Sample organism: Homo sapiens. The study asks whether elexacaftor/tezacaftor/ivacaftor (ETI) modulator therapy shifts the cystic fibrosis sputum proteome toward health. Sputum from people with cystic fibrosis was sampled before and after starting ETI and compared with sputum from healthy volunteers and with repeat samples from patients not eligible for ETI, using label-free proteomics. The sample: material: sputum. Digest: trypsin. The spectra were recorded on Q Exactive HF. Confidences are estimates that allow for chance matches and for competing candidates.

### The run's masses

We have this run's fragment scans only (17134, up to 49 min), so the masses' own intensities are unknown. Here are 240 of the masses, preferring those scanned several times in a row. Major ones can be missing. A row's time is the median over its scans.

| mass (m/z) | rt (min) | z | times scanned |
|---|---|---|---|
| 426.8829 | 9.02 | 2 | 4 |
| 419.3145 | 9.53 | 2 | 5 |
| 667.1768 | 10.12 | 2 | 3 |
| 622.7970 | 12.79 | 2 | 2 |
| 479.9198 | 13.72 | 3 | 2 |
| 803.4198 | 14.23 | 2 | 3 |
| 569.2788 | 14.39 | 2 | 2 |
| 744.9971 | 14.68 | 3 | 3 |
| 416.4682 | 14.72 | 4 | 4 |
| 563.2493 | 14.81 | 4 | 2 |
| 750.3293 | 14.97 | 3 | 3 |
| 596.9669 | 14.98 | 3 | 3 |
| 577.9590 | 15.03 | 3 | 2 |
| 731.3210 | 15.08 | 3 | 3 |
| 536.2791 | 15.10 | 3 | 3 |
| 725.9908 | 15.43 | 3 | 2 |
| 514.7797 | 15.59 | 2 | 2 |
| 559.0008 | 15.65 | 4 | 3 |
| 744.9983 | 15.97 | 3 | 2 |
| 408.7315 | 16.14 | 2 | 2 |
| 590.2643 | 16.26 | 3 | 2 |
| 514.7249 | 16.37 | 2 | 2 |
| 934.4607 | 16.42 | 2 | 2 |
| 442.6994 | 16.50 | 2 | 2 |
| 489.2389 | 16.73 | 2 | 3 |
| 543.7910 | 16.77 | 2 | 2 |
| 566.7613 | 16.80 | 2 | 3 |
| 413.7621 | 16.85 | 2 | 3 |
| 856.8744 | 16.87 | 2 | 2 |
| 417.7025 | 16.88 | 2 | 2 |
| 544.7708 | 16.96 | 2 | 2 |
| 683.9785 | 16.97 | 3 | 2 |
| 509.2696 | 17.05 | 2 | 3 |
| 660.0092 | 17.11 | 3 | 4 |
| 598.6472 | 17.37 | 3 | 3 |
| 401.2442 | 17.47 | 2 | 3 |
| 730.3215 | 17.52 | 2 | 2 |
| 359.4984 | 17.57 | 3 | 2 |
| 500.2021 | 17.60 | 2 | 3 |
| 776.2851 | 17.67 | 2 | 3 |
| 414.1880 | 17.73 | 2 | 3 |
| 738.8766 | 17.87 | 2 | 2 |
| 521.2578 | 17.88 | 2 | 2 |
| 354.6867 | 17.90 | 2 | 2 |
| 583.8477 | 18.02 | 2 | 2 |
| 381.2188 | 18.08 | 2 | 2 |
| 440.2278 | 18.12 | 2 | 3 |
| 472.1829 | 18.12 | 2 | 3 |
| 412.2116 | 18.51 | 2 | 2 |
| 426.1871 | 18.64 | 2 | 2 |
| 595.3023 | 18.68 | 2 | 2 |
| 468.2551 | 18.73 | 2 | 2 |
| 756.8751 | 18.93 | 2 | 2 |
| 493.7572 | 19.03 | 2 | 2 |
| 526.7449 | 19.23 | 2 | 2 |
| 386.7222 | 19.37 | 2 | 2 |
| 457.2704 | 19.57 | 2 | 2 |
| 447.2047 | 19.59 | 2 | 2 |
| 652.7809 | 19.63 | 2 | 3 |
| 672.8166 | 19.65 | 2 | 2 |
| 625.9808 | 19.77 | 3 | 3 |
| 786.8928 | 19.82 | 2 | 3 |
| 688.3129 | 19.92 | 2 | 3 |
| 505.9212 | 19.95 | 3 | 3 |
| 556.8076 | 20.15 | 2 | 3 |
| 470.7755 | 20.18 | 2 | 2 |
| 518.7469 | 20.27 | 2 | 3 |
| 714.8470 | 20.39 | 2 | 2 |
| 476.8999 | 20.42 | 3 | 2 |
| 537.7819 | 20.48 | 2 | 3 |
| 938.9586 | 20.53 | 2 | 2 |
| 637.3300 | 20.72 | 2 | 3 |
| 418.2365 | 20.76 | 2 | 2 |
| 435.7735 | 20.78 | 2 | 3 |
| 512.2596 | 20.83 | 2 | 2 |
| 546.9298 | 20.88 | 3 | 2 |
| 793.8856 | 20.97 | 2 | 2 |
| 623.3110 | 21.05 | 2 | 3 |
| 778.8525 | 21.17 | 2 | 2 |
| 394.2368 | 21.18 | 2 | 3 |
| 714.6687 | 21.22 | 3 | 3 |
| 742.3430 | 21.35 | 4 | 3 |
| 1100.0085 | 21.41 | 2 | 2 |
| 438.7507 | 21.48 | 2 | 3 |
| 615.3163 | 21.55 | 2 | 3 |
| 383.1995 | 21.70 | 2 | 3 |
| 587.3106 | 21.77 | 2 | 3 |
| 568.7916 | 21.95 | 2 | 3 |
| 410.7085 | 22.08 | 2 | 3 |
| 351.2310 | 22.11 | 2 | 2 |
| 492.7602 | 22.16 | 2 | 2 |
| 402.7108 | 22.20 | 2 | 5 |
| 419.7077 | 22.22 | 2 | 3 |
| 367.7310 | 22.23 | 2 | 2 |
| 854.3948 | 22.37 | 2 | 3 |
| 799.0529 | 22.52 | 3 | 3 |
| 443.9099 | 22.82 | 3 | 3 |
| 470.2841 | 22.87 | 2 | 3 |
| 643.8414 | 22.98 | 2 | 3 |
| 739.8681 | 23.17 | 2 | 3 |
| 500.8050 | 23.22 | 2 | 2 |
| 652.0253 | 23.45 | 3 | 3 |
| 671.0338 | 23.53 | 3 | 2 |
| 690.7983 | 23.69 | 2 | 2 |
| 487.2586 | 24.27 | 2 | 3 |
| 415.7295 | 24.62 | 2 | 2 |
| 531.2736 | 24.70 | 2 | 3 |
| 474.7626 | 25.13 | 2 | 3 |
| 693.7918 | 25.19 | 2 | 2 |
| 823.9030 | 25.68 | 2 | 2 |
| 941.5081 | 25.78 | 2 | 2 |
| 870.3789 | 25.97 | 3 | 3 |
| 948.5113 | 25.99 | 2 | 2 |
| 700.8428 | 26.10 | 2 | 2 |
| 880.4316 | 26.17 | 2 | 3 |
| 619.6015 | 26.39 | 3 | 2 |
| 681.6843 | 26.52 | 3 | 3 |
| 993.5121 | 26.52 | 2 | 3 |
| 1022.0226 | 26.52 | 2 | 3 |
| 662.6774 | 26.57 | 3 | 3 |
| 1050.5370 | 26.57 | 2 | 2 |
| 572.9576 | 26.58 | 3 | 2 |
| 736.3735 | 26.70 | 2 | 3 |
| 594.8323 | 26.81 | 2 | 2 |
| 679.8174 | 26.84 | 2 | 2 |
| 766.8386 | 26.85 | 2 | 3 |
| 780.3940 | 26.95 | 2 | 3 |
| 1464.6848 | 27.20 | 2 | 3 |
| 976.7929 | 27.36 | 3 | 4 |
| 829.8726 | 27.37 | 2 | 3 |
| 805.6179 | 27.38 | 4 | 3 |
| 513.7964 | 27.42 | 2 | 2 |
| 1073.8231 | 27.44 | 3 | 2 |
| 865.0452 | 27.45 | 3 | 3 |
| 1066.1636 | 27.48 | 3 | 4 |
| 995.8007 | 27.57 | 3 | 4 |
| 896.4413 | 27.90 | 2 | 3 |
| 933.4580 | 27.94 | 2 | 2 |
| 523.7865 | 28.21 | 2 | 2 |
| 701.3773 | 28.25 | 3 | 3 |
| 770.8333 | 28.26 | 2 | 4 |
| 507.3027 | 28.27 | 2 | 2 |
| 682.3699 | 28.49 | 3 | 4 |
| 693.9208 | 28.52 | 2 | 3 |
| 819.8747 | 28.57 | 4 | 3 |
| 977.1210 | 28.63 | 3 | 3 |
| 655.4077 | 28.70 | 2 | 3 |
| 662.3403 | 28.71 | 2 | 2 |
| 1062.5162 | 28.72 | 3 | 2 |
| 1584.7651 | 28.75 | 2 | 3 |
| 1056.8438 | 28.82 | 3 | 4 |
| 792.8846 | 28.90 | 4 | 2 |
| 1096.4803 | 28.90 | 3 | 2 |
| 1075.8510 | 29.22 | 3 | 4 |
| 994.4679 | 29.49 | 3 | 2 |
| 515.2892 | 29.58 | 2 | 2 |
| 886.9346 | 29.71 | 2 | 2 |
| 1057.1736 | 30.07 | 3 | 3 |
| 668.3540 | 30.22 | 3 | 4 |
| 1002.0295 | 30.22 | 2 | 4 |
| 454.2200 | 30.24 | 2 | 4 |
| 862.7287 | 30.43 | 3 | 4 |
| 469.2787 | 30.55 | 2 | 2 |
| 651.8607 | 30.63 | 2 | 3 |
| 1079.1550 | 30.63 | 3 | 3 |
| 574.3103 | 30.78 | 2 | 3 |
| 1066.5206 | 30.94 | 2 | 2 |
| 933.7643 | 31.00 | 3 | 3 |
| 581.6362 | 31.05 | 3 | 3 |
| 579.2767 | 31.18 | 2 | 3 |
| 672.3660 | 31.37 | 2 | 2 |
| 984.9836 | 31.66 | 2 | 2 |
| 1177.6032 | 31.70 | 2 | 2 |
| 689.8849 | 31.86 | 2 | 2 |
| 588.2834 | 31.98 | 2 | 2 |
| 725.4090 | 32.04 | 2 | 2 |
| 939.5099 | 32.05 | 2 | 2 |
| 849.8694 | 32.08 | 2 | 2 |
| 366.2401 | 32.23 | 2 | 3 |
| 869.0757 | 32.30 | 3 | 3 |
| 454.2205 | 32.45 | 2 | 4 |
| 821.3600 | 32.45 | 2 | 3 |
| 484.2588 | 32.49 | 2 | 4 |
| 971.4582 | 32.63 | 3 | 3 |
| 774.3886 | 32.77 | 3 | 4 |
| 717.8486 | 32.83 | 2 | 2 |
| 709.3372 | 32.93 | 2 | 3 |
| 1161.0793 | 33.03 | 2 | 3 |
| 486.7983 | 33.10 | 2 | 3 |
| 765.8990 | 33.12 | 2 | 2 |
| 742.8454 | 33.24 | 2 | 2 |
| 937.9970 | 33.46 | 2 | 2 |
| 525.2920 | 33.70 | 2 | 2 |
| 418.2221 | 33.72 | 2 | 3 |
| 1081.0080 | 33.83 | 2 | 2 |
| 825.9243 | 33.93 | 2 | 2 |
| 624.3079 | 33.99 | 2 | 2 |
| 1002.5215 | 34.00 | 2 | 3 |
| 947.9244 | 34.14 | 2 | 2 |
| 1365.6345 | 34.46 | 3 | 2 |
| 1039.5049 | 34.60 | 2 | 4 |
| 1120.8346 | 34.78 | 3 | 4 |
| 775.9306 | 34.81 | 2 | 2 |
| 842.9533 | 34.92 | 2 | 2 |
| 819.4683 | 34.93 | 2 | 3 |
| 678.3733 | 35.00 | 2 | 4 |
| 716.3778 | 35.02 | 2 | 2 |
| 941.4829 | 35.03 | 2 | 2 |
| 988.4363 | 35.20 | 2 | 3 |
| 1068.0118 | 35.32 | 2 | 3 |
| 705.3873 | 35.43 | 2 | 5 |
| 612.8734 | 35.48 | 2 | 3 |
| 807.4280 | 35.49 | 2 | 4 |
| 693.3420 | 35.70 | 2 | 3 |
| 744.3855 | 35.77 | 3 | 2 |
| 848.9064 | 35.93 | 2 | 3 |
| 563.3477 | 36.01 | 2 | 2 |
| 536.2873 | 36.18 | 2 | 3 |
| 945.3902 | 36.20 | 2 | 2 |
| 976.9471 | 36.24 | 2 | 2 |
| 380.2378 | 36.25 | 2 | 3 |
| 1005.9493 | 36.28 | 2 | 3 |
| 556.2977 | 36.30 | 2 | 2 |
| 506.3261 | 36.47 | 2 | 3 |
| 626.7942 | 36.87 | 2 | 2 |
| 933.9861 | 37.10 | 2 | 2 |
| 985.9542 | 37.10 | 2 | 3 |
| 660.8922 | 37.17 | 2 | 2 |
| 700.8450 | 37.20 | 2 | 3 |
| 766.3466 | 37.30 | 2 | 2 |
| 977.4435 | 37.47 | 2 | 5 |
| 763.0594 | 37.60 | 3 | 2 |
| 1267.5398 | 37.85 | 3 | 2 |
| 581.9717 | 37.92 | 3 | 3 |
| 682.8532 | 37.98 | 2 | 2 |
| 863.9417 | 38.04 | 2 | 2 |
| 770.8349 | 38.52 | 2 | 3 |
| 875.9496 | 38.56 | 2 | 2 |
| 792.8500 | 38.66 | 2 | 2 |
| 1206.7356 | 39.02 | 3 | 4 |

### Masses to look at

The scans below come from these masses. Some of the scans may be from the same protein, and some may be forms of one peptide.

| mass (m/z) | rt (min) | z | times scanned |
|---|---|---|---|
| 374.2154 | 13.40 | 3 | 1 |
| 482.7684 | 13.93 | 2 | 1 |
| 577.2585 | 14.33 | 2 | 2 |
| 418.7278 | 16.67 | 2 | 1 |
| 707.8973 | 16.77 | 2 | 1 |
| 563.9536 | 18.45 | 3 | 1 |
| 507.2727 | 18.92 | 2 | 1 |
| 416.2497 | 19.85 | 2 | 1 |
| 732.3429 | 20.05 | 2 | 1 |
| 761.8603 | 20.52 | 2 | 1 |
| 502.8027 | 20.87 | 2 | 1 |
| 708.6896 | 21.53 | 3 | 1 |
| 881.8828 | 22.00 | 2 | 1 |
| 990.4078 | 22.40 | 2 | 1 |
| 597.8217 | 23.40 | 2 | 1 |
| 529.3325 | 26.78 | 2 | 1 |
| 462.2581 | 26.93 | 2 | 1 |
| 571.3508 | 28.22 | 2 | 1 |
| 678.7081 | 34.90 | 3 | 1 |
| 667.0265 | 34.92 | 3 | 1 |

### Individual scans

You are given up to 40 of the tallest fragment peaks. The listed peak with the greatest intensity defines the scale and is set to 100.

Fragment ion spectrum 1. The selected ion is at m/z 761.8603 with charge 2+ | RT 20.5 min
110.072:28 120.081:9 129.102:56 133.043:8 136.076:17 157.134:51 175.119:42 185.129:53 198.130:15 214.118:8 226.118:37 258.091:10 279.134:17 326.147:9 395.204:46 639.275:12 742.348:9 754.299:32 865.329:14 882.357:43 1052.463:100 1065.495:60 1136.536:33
Fragment ions: 1052.463 = y9 | 185.129 = b2 | 157.134 = a2 | 395.204 = y3 | 882.357 = y7 | 175.119 = y1 | 754.299 = y6 | 136.076 = immonium Y | 865.329 = y7-17 | 639.275 = y5
Putative peptide: ALERGLQDEDGYR at M+1 (confidence 0.85); alternatively ALERGLQ[Deamidated]DEDGYR (confidence 0.05)
The 1 Da shift has two readings: isotope or deamidation.

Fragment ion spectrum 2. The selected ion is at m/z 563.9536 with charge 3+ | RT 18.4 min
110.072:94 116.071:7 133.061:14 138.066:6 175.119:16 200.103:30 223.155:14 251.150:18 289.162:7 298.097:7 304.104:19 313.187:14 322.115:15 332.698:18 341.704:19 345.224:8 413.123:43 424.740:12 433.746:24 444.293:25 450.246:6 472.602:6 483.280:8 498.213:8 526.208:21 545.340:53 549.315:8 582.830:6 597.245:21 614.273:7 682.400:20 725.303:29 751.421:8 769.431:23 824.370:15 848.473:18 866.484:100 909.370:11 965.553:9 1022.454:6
Fragment ions: 866.484 = y8 | 110.072 = immonium H | 545.340 = y5 | 413.123 = b3 | 200.103 = internal AQ | 725.303 = b6 | 444.293 = y4 | 433.746 = y8^2 | 769.431 = y7 | 526.208 = b4 | 597.245 = b5 | 682.400 = y6 | 341.704 = y6^2 | 251.150 = internal HL | 848.473 = y8-18 | 332.698 = y6-18^2 | 175.119 = y1 | 824.370 = b7 | 223.155 = internal HL-28 | 313.187 = internal LAQ | 424.740 = y8-18^2 | 965.553 = y9 | 498.213 = a4 | 483.280 = y9^2 | 345.224 = y3 | 751.421 = y7-18 | 298.097 = internal C[Carbamidomethyl]H | 582.830 = y11^2 | 450.246 = internal HLAQ
Putative peptide: DC[Carbamidomethyl]HLAQVPSHTVVAR (confidence 0.99)

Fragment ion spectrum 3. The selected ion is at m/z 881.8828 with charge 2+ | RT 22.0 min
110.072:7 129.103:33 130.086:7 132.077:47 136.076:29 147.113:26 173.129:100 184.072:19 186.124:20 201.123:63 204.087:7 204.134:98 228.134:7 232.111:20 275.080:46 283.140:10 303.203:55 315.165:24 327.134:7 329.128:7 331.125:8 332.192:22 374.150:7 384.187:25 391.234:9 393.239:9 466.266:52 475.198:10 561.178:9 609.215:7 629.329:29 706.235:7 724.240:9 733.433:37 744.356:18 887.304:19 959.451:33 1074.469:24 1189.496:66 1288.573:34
Fragment ions: 173.129 = a2 | 204.134 = y2 | 1189.496 = y10 | 201.123 = b2 | 303.203 = y3 | 466.266 = y4 | 275.080 = internal NC[Carbamidomethyl] | 1288.573 = y11 | 129.103 = y1-18 | 959.451 = y8 | 136.076 = immonium Y | 629.329 = y5 | 147.113 = y1 | 1074.469 = y9 | 315.165 = b3 | 186.124 = y2-18 | 744.356 = y6 | 475.198 = b4 | 331.125 = internal DSQ | 374.150 = internal NC[Carbamidomethyl]V | 327.134 = internal YY | 130.086 = y1-17 | 228.134 = internal LN
Putative peptide: SLNC[Carbamidomethyl]VDDSQDYYVGK (confidence 0.99)

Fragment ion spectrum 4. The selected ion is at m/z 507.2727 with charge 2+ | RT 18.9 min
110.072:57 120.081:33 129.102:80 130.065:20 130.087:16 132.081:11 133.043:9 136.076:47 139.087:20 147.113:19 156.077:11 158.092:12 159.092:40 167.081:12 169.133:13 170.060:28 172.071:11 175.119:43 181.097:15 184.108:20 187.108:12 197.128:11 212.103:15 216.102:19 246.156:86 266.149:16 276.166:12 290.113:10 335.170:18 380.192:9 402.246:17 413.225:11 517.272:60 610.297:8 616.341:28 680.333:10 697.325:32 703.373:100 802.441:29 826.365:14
Fragment ions: 703.373 = y7 | 246.156 = y2 | 517.272 = y5 | 175.119 = y1 | 802.441 = y8 | 616.341 = y6 | 184.108 = a2 | 212.103 = b2 | 158.092 = y1-17 | 380.192 = b4-18
Putative peptide: [Carbamidomethyl]-GPVSVGVDAR (confidence 0.70)

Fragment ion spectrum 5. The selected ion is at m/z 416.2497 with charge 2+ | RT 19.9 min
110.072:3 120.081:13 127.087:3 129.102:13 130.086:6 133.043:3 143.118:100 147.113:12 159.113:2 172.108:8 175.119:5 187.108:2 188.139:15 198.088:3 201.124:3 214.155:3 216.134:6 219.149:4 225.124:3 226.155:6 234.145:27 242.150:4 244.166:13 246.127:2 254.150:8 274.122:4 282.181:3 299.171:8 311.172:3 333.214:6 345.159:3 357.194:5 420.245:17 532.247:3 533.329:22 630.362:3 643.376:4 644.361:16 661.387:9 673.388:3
Fragment ions: 143.118 = a1 | 234.145 = y2 | 533.329 = y5 | 420.245 = y4 | 644.361 = y6-17 | 129.102 = y1-18 | 147.113 = y1 | 661.387 = y6 | 299.171 = b2 | 333.214 = y3 | 216.134 = y2-18 | 130.086 = y1-17 | 242.150 = internal QL | 643.376 = y6-18 | 201.124 = internal LS | 214.155 = internal QL-28 | 159.113 = internal SV-28 | 187.108 = internal SV
Putative peptide: [Carbamidomethyl]-LQLSVSK (confidence 0.90)

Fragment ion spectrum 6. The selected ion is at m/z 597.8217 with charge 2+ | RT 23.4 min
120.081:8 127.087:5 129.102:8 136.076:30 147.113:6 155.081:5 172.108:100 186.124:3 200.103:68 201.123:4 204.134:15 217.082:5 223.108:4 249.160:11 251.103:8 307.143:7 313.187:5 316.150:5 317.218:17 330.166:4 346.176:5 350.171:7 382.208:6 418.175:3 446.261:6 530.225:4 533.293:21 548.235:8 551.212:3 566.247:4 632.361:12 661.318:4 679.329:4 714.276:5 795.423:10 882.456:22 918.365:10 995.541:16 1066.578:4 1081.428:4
Fragment ions: 172.108 = a2 | 200.103 = b2 | 136.076 = immonium Y | 882.456 = y8 | 533.293 = y5 | 317.218 = y3 | 995.541 = y9 | 204.134 = y2 | 632.361 = y6 | 795.423 = y7 | 251.103 = internal SY | 129.102 = y1-18 | 350.171 = internal SYV | 382.208 = b4-18 | 147.113 = y1 | 446.261 = y4 | 313.187 = b3 | 316.150 = internal VSE | 217.082 = internal SE | 201.123 = internal LS | 330.166 = internal SEI | 223.108 = internal SY-28 | 1066.578 = y10 | 186.124 = y2-18
Putative peptide: [Carbamidomethyl]-AALSYVSEIGK (confidence 0.85)

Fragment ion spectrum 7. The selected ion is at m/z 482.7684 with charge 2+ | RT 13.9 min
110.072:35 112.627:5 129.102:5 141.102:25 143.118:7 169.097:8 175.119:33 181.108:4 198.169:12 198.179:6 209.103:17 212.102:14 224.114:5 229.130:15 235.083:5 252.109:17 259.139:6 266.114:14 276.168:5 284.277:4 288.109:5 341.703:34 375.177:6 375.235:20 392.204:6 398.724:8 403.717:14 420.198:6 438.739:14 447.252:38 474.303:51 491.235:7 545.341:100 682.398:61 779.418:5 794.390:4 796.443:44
Fragment ions: 545.341 = y5 | 682.398 = y6 | 474.303 = y4 | 796.443 = y7 | 447.252 = y8^2 | 110.072 = immonium H | 341.703 = y6^2 | 175.119 = y1 | 141.102 = a2 | 375.235 = y3 | 209.103 = internal HA | 252.109 = internal NH | 438.739 = y8-17^2 | 266.114 = b3-17 | 212.102 = internal PN | 169.097 = b2 | 398.724 = y7^2 | 491.235 = b5 | 259.139 = y2-17 | 420.198 = b4 | 392.204 = a4 | 276.168 = y2 | 779.418 = y7-17 | 224.114 = internal NH-28 | 181.108 = internal HA-28
Putative peptide: APNHAVVTR (confidence 0.99)

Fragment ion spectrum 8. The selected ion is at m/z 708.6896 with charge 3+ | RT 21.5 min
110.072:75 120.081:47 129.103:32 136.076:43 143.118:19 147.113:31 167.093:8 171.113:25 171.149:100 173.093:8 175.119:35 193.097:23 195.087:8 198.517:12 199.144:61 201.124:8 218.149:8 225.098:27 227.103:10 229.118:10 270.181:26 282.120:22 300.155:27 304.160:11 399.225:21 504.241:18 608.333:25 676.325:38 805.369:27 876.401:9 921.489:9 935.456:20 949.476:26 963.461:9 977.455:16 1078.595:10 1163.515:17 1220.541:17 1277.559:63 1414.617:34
Fragment ions: 171.149 = a2 | 110.072 = immonium H | 1277.559 = y13 | 199.144 = b2 | 676.325 = y6 | 175.119 = y1 | 1414.617 = y14 | 805.369 = y7 | 300.155 = internal AVE | 270.181 = b3 | 171.113 = internal VA | 399.225 = internal VAVE | 143.118 = internal VA-28 | 504.241 = y4 | 1220.541 = y12 | 1163.515 = y11 | 977.455 = y9 | 304.160 = y2 | 229.118 = internal VE | 876.401 = y8 | 963.461 = y19^2 | 167.093 = internal HG-28 | 201.124 = internal VE-28 | 195.087 = internal HG | 173.093 = internal TA
Putative peptide: VVAVEVLHGGGETAETAAEER (confidence 0.99)

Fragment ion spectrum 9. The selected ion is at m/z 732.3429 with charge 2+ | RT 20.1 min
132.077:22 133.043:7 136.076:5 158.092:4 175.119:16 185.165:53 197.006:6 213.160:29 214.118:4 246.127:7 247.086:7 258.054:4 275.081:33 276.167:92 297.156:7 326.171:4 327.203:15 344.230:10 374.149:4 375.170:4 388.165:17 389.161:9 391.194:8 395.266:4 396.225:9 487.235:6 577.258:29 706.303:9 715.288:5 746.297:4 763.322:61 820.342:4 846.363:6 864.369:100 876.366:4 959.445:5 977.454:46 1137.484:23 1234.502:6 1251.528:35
Fragment ions: 864.369 = y8 | 276.167 = y2 | 763.322 = y7 | 185.165 = a2 | 977.454 = y9 | 1251.528 = y11 | 275.081 = internal NC[Carbamidomethyl] | 213.160 = b2 | 577.258 = y5 | 1137.484 = y10 | 388.165 = internal NC[Carbamidomethyl]L | 175.119 = y1 | 327.203 = b3 | 706.303 = y6 | 391.194 = y3 | 133.043 = immonium C(cam) | 247.086 = internal NC[Carbamidomethyl]-28 | 487.235 = b4 | 846.363 = y8-18 | 1234.502 = y11-17 | 959.445 = y9-18 | 158.092 = y1-17 | 214.118 = internal VN | 375.170 = internal C[Carbamidomethyl]LT | 374.149 = internal VNC[Carbamidomethyl] | 746.297 = y7-17
Putative peptide: LVNC[Carbamidomethyl]LTGEGEDTR (confidence 0.99)

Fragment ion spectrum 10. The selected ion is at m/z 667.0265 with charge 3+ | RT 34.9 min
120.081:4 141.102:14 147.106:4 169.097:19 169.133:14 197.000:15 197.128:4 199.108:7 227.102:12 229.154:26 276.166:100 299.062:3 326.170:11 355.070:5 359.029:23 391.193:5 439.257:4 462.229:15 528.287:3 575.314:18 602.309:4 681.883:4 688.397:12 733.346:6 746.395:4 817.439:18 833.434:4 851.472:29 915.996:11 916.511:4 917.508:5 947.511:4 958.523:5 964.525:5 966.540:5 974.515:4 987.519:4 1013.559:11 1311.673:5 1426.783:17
Fragment ions: 276.166 = y2 | 851.472 = y15^2 | 169.097 = b2 | 575.314 = y5 | 817.439 = y7 | 462.229 = y4 | 141.102 = a2 | 169.133 = internal PV-28 | 688.397 = y6 | 227.102 = internal PE | 326.170 = internal PVE | 915.996 = y16^2 | 1013.559 = y9 | 199.108 = internal PE-28 | 964.525 = y17^2 | 391.193 = y3 | 917.508 = y8 M+1 | 1311.673 = b12 | 916.511 = y8 | 197.128 = internal PV | 439.257 = internal LPVE
Putative peptide: APEPLELTLPVELLADTR, carrying a sodium ion in place of a proton (+21.982 Da) at an undetermined site (confidence 0.90)

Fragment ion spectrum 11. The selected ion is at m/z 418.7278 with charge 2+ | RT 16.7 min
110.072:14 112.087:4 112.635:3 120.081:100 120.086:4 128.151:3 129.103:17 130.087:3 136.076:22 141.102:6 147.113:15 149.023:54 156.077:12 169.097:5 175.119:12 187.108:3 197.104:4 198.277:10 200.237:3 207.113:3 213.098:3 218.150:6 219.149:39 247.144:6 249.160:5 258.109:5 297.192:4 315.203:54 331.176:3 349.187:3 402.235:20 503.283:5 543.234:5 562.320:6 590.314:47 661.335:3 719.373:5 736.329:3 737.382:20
Fragment ions: 120.081 = immonium F | 315.203 = y3 | 590.314 = y6 | 219.149 = a2 | 737.382 = y7 | 402.235 = y4 | 129.103 = y1-18 | 147.113 = y1 | 218.150 = y2 | 141.102 = internal PA-28 | 247.144 = b2 | 719.373 = y7-18 | 503.283 = y5 | 169.097 = internal PA | 297.192 = y3-18 | 130.087 = y1-17
Putative peptide: VFSTSPAK (confidence 0.99)

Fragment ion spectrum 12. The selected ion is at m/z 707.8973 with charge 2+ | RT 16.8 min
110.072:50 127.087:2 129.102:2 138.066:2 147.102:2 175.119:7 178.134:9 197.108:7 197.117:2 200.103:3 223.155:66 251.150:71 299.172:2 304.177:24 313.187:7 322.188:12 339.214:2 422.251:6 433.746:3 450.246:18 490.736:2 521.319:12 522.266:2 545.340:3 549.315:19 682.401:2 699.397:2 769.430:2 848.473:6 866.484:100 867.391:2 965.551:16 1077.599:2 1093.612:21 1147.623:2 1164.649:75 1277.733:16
Relative to scan 2, this peptide measures about 275.06 Da lighter. Recurring here: scan 2's y1, y5, y6, y7, y8, y8^2 and y9. Shifted by that mass: scan 2's b4 to 251.150 (b2 here), b5 to 322.188 (b3 here), b6 to 450.246 (b4 here), b7 to 549.315 (b5 here).
Fragment ions: 866.484 = y8 | 1164.649 = y11 | 251.150 = b2 | 223.155 = a2 | 110.072 = immonium H | 304.177 = b3-18 | 1093.612 = y10 | 549.315 = b5 | 450.246 = b4 | 965.551 = y9 | 1277.733 = y12 | 521.319 = a5 | 322.188 = b3 | 175.119 = y1 | 313.187 = internal LAQ | 848.473 = y8-18 | 422.251 = a4 | 200.103 = internal AQ | 545.340 = y5 | 433.746 = y8^2 | 769.430 = y7 | 1147.623 = y11-17 | 522.266 = internal PSHTV | 682.401 = y6 | 299.172 = internal AQV
Putative peptide: HLAQVPSHTVVAR (confidence 0.99)

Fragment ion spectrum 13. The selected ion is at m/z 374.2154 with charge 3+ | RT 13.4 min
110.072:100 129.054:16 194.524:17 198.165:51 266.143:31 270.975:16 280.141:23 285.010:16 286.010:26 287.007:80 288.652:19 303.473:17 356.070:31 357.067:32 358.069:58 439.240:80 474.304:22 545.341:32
Fragment ions: 110.072 = immonium H | 439.240 = b4 | 545.341 = y5 | 280.141 = b5-17^2 | 474.304 = y4 | 288.652 = b5^2
Putative peptide: RAPNHAVVTR (confidence 0.75)

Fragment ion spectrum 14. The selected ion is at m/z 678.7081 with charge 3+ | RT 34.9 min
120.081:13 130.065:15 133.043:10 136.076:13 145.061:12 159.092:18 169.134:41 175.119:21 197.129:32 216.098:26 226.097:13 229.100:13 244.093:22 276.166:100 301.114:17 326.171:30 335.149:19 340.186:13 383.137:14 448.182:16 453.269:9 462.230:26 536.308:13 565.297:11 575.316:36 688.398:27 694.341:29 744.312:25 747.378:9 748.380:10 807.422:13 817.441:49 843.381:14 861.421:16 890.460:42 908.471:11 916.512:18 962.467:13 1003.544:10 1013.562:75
Compared with scan 10, this peptide measures about 35.04 Da heavier. The peaks in common include that scan's y2, y4, y5, y6, y7, y8 and y9.
Fragment ions: 276.166 = y2 | 1013.562 = y9 | 817.441 = y7 | 890.460 = b8-18 | 169.134 = internal PV-28 | 575.316 = y5 | 197.129 = internal PV | 326.171 = internal PVE | 694.341 = b6 | 688.398 = y6 | 462.230 = y4 | 175.119 = y1 | 916.512 = y8 | 340.186 = internal EPL | 807.422 = b7 | 908.471 = b8 | 565.297 = b5 | 1003.544 = b9-18 | 453.269 = internal PLEL
Putative peptide: [Carbamidomethyl]-APEPLELTLPVELLADTR (confidence 0.55); alternatively APE[Carbamidomethyl]PLELTLPVELLADTR (confidence 0.05)
The fragments leave the site open.

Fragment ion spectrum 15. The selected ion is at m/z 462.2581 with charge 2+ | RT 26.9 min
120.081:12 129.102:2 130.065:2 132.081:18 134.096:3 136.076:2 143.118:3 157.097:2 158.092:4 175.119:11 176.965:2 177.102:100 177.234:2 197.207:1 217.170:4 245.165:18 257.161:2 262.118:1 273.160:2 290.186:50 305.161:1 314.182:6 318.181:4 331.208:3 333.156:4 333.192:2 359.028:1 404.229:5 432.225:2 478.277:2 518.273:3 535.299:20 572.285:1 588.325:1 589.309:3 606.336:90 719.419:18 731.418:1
Fragment ions: 177.102 = a1 | 606.336 = y6 | 290.186 = a2 | 535.299 = y5 | 719.419 = y7 | 120.081 = immonium F | 175.119 = y1 | 314.182 = y3-17 | 333.156 = internal AGFG | 158.092 = y1-17 | 318.181 = b2 | 589.309 = y6-17 | 518.273 = y5-17 | 331.208 = y3 | 129.102 = internal GV-28 | 257.161 = y2-17 | 478.277 = y4 | 157.097 = internal GV | 262.118 = internal GFG
Putative peptide: [Carbamidomethyl]-FIAGFGVR (confidence 0.85)

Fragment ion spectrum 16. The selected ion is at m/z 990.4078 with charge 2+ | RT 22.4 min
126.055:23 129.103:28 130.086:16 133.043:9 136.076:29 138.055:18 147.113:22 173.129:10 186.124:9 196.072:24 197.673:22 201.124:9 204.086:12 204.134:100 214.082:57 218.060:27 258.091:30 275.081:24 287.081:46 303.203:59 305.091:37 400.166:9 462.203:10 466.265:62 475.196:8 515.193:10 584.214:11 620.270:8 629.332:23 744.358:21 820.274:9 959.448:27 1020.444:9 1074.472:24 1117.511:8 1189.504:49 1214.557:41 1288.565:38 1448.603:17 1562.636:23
Compared with scan 3, the neutral mass is about 217.05 Da heavier. Shared peaks include scan 3's y3, y4, y5, y6, y8, y9, y10 and y11.
Fragment ions: 204.134 = y2 | 466.265 = y4 | 303.203 = y3 | 1189.504 = y10 | 287.081 = b3-18 | 1288.565 = y11 | 305.091 = b3 | 136.076 = immonium Y | 129.103 = y1-18 | 218.060 = b2 | 959.448 = y8 | 1074.472 = y9 | 275.081 = internal NC[Carbamidomethyl] | 629.332 = y5 | 1562.636 = y13 | 147.113 = y1 | 744.358 = y6 | 1448.603 = y12 | 130.086 = y1-17 | 173.129 = internal SL-28 | 515.193 = b5-17 | 186.124 = y2-18 | 400.166 = b4-18 | 133.043 = immonium C(cam) | 201.124 = internal SL | 475.196 = internal C[Carbamidomethyl]SLN
Putative peptide: GC[Carbamidomethyl]SLNC[Carbamidomethyl]VDDSQDYYVGK (confidence 0.99)

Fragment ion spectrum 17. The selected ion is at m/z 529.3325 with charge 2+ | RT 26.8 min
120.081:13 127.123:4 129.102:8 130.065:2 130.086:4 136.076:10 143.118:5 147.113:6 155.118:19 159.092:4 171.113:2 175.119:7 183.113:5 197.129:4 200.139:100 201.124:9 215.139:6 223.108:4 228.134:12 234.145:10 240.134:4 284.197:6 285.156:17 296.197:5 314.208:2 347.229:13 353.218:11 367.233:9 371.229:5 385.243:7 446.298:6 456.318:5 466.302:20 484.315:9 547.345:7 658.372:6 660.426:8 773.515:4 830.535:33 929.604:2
Fragment ions: 200.139 = a2 | 830.535 = y8 | 285.156 = b3 | 347.229 = y3 | 228.134 = b2 | 234.145 = y2 | 201.124 = internal TV | 129.102 = y1-18 | 660.426 = y6 | 547.345 = y5 | 385.243 = internal GLLT | 284.197 = internal GLL | 446.298 = y4 | 215.139 = internal LT | 147.113 = y1 | 143.118 = internal GL-28 | 183.113 = internal TV-18 | 296.197 = internal LTV-18 | 197.129 = internal LT-18 | 773.515 = y7 | 130.086 = y1-17 | 314.208 = internal LTV | 171.113 = internal GL | 929.604 = y9
Putative peptide: [Carbamidomethyl]-AVGLLTVISK (confidence 0.85)

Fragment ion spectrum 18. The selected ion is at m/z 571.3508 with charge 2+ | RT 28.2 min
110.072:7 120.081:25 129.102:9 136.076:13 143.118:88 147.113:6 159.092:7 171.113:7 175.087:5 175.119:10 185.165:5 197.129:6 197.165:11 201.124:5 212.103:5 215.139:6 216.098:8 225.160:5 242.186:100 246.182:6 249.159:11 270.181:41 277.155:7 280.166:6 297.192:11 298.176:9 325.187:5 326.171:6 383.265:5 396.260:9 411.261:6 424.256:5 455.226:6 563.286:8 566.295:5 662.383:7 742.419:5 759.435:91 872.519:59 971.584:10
Fragment ions: 242.186 = a2 | 759.435 = y7 | 143.118 = a1 | 872.519 = y8 | 270.181 = b2 | 971.584 = y9 | 175.119 = y1 | 298.176 = internal LPS | 171.113 = b1 | 662.383 = y6 | 280.166 = internal LPS-18 | 411.261 = internal LPSL | 201.124 = internal SL | 383.265 = b3
Putative peptide: [Carbamidomethyl]-LVLPSLISSR (confidence 0.85)

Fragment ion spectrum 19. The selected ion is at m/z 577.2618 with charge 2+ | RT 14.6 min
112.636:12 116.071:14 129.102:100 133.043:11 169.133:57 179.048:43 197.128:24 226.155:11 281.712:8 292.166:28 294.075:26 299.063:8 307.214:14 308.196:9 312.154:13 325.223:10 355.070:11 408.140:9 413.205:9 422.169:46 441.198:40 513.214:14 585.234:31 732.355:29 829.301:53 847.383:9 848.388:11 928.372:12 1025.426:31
Fragment ions: 169.133 = internal PV-28 | 829.301 = y6 | 422.169 = y3 | 179.048 = y1 | 441.198 = internal PVDE | 585.234 = y4 | 1025.426 = y8 | 732.355 = b6 | 292.166 = internal YK | 294.075 = y2 | 197.128 = internal PV | 513.214 = y8^2 | 307.214 = b3-18 | 312.154 = internal PVD | 928.372 = y7 | 226.155 = b2 | 133.043 = immonium C(cam) | 325.223 = b3 | 408.140 = internal DEY | 308.196 = b3-17
Putative peptide: KPVDEYKDC[Carbamidomethyl] (confidence 0.99)

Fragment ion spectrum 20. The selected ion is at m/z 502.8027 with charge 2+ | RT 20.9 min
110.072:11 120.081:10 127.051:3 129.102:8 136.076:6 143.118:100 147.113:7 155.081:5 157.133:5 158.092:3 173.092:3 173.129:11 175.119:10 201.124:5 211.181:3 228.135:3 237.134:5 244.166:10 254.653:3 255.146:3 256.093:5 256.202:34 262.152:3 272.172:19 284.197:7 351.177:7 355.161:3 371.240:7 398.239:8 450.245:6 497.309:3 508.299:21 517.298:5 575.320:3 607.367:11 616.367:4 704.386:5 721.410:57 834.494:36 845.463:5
Fragment ions: 143.118 = a1 | 721.410 = y6 | 834.494 = y7 | 256.202 = a2 | 508.299 = y4 | 272.172 = y2 | 607.367 = y5 | 110.072 = immonium H | 175.119 = y1 | 398.239 = b3 | 371.240 = y3 | 351.177 = internal NVH | 284.197 = b2 | 450.245 = internal NVHV | 704.386 = y6-17 | 237.134 = internal VH | 228.135 = internal LN | 497.309 = b4 | 255.146 = y2-17 | 254.653 = y4^2 | 158.092 = y1-17
Putative peptide: [Carbamidomethyl]-ILNVHVPR (confidence 0.85)

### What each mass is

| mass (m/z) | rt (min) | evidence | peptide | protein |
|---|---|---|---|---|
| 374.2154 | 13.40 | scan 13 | RAPNHAVVTR (uncertain) | TF, if the peptide is right |
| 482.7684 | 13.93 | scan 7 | APNHAVVTR | TF |
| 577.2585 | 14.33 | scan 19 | KPVDEYKDC[Carbamidomethyl] | TF |
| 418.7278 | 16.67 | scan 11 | VFSTSPAK | CIB1 |
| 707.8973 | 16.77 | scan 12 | HLAQVPSHTVVAR | TF |
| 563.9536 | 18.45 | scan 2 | DC[Carbamidomethyl]HLAQVPSHTVVAR | TF |
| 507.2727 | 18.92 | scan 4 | [Carbamidomethyl]-GPVSVGVDAR (uncertain) | CTSS, if the peptide is right |
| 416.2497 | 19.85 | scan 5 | [Carbamidomethyl]-LQLSVSK | BPIFB2 |
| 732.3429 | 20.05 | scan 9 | LVNC[Carbamidomethyl]LTGEGEDTR | CIB1 |
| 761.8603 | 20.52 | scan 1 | ALERGLQDEDGYR at M+1 | C4A (or a close relative) |
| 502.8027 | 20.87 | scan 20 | [Carbamidomethyl]-ILNVHVPR | BPIFB2 |
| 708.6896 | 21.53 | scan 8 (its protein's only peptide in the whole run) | VVAVEVLHGGGETAETAAEER | ERICH3 (rests on one peptide) |
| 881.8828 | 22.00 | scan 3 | SLNC[Carbamidomethyl]VDDSQDYYVGK | PSCA |
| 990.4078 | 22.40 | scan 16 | GC[Carbamidomethyl]SLNC[Carbamidomethyl]VDDSQDYYVGK | PSCA |
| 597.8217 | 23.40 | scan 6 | [Carbamidomethyl]-AALSYVSEIGK | BPIFB2 |
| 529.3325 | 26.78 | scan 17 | [Carbamidomethyl]-AVGLLTVISK | PSCA |
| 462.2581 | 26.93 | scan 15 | [Carbamidomethyl]-FIAGFGVR | BPIFB2 |
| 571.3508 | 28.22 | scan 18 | [Carbamidomethyl]-LVLPSLISSR | SELENBP1 |
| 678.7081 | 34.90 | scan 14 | [Carbamidomethyl]-APEPLELTLPVELLADTR (uncertain) | BPIFB2, if the peptide is right |
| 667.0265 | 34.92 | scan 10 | APEPLELTLPVELLADTR and a sodium ion in place of a proton (+21.982 Da), position not fixed by the fragments | BPIFB2 |

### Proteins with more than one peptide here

- Scans 2, 7, 12 and 19: 4 peptides of Serotransferrin (TF, P02787). These scans cover residues 252-273 and 601-609 of its 698 residues. Scan 13 may belong here too.
- Scans 3, 16 and 17: 3 peptides of Prostate stem cell antigen (PSCA, O43653). These scans cover residues 46-72 of its 114 residues.
- Scans 5, 6, 10, 15 and 20: 5 peptides of BPI fold-containing family B member 2 (BPIFB2, Q8N4F0). These scans cover residues 32-42, 71-78, 83-90, 104-121 and 366-372 of its 458 residues. Scan 14 may belong here too.
- Scans 9 and 11: 2 peptides of Calcium and integrin-binding protein 1 (CIB1, Q99828). These scans cover residues 76-83 and 131-143 of its 191 residues.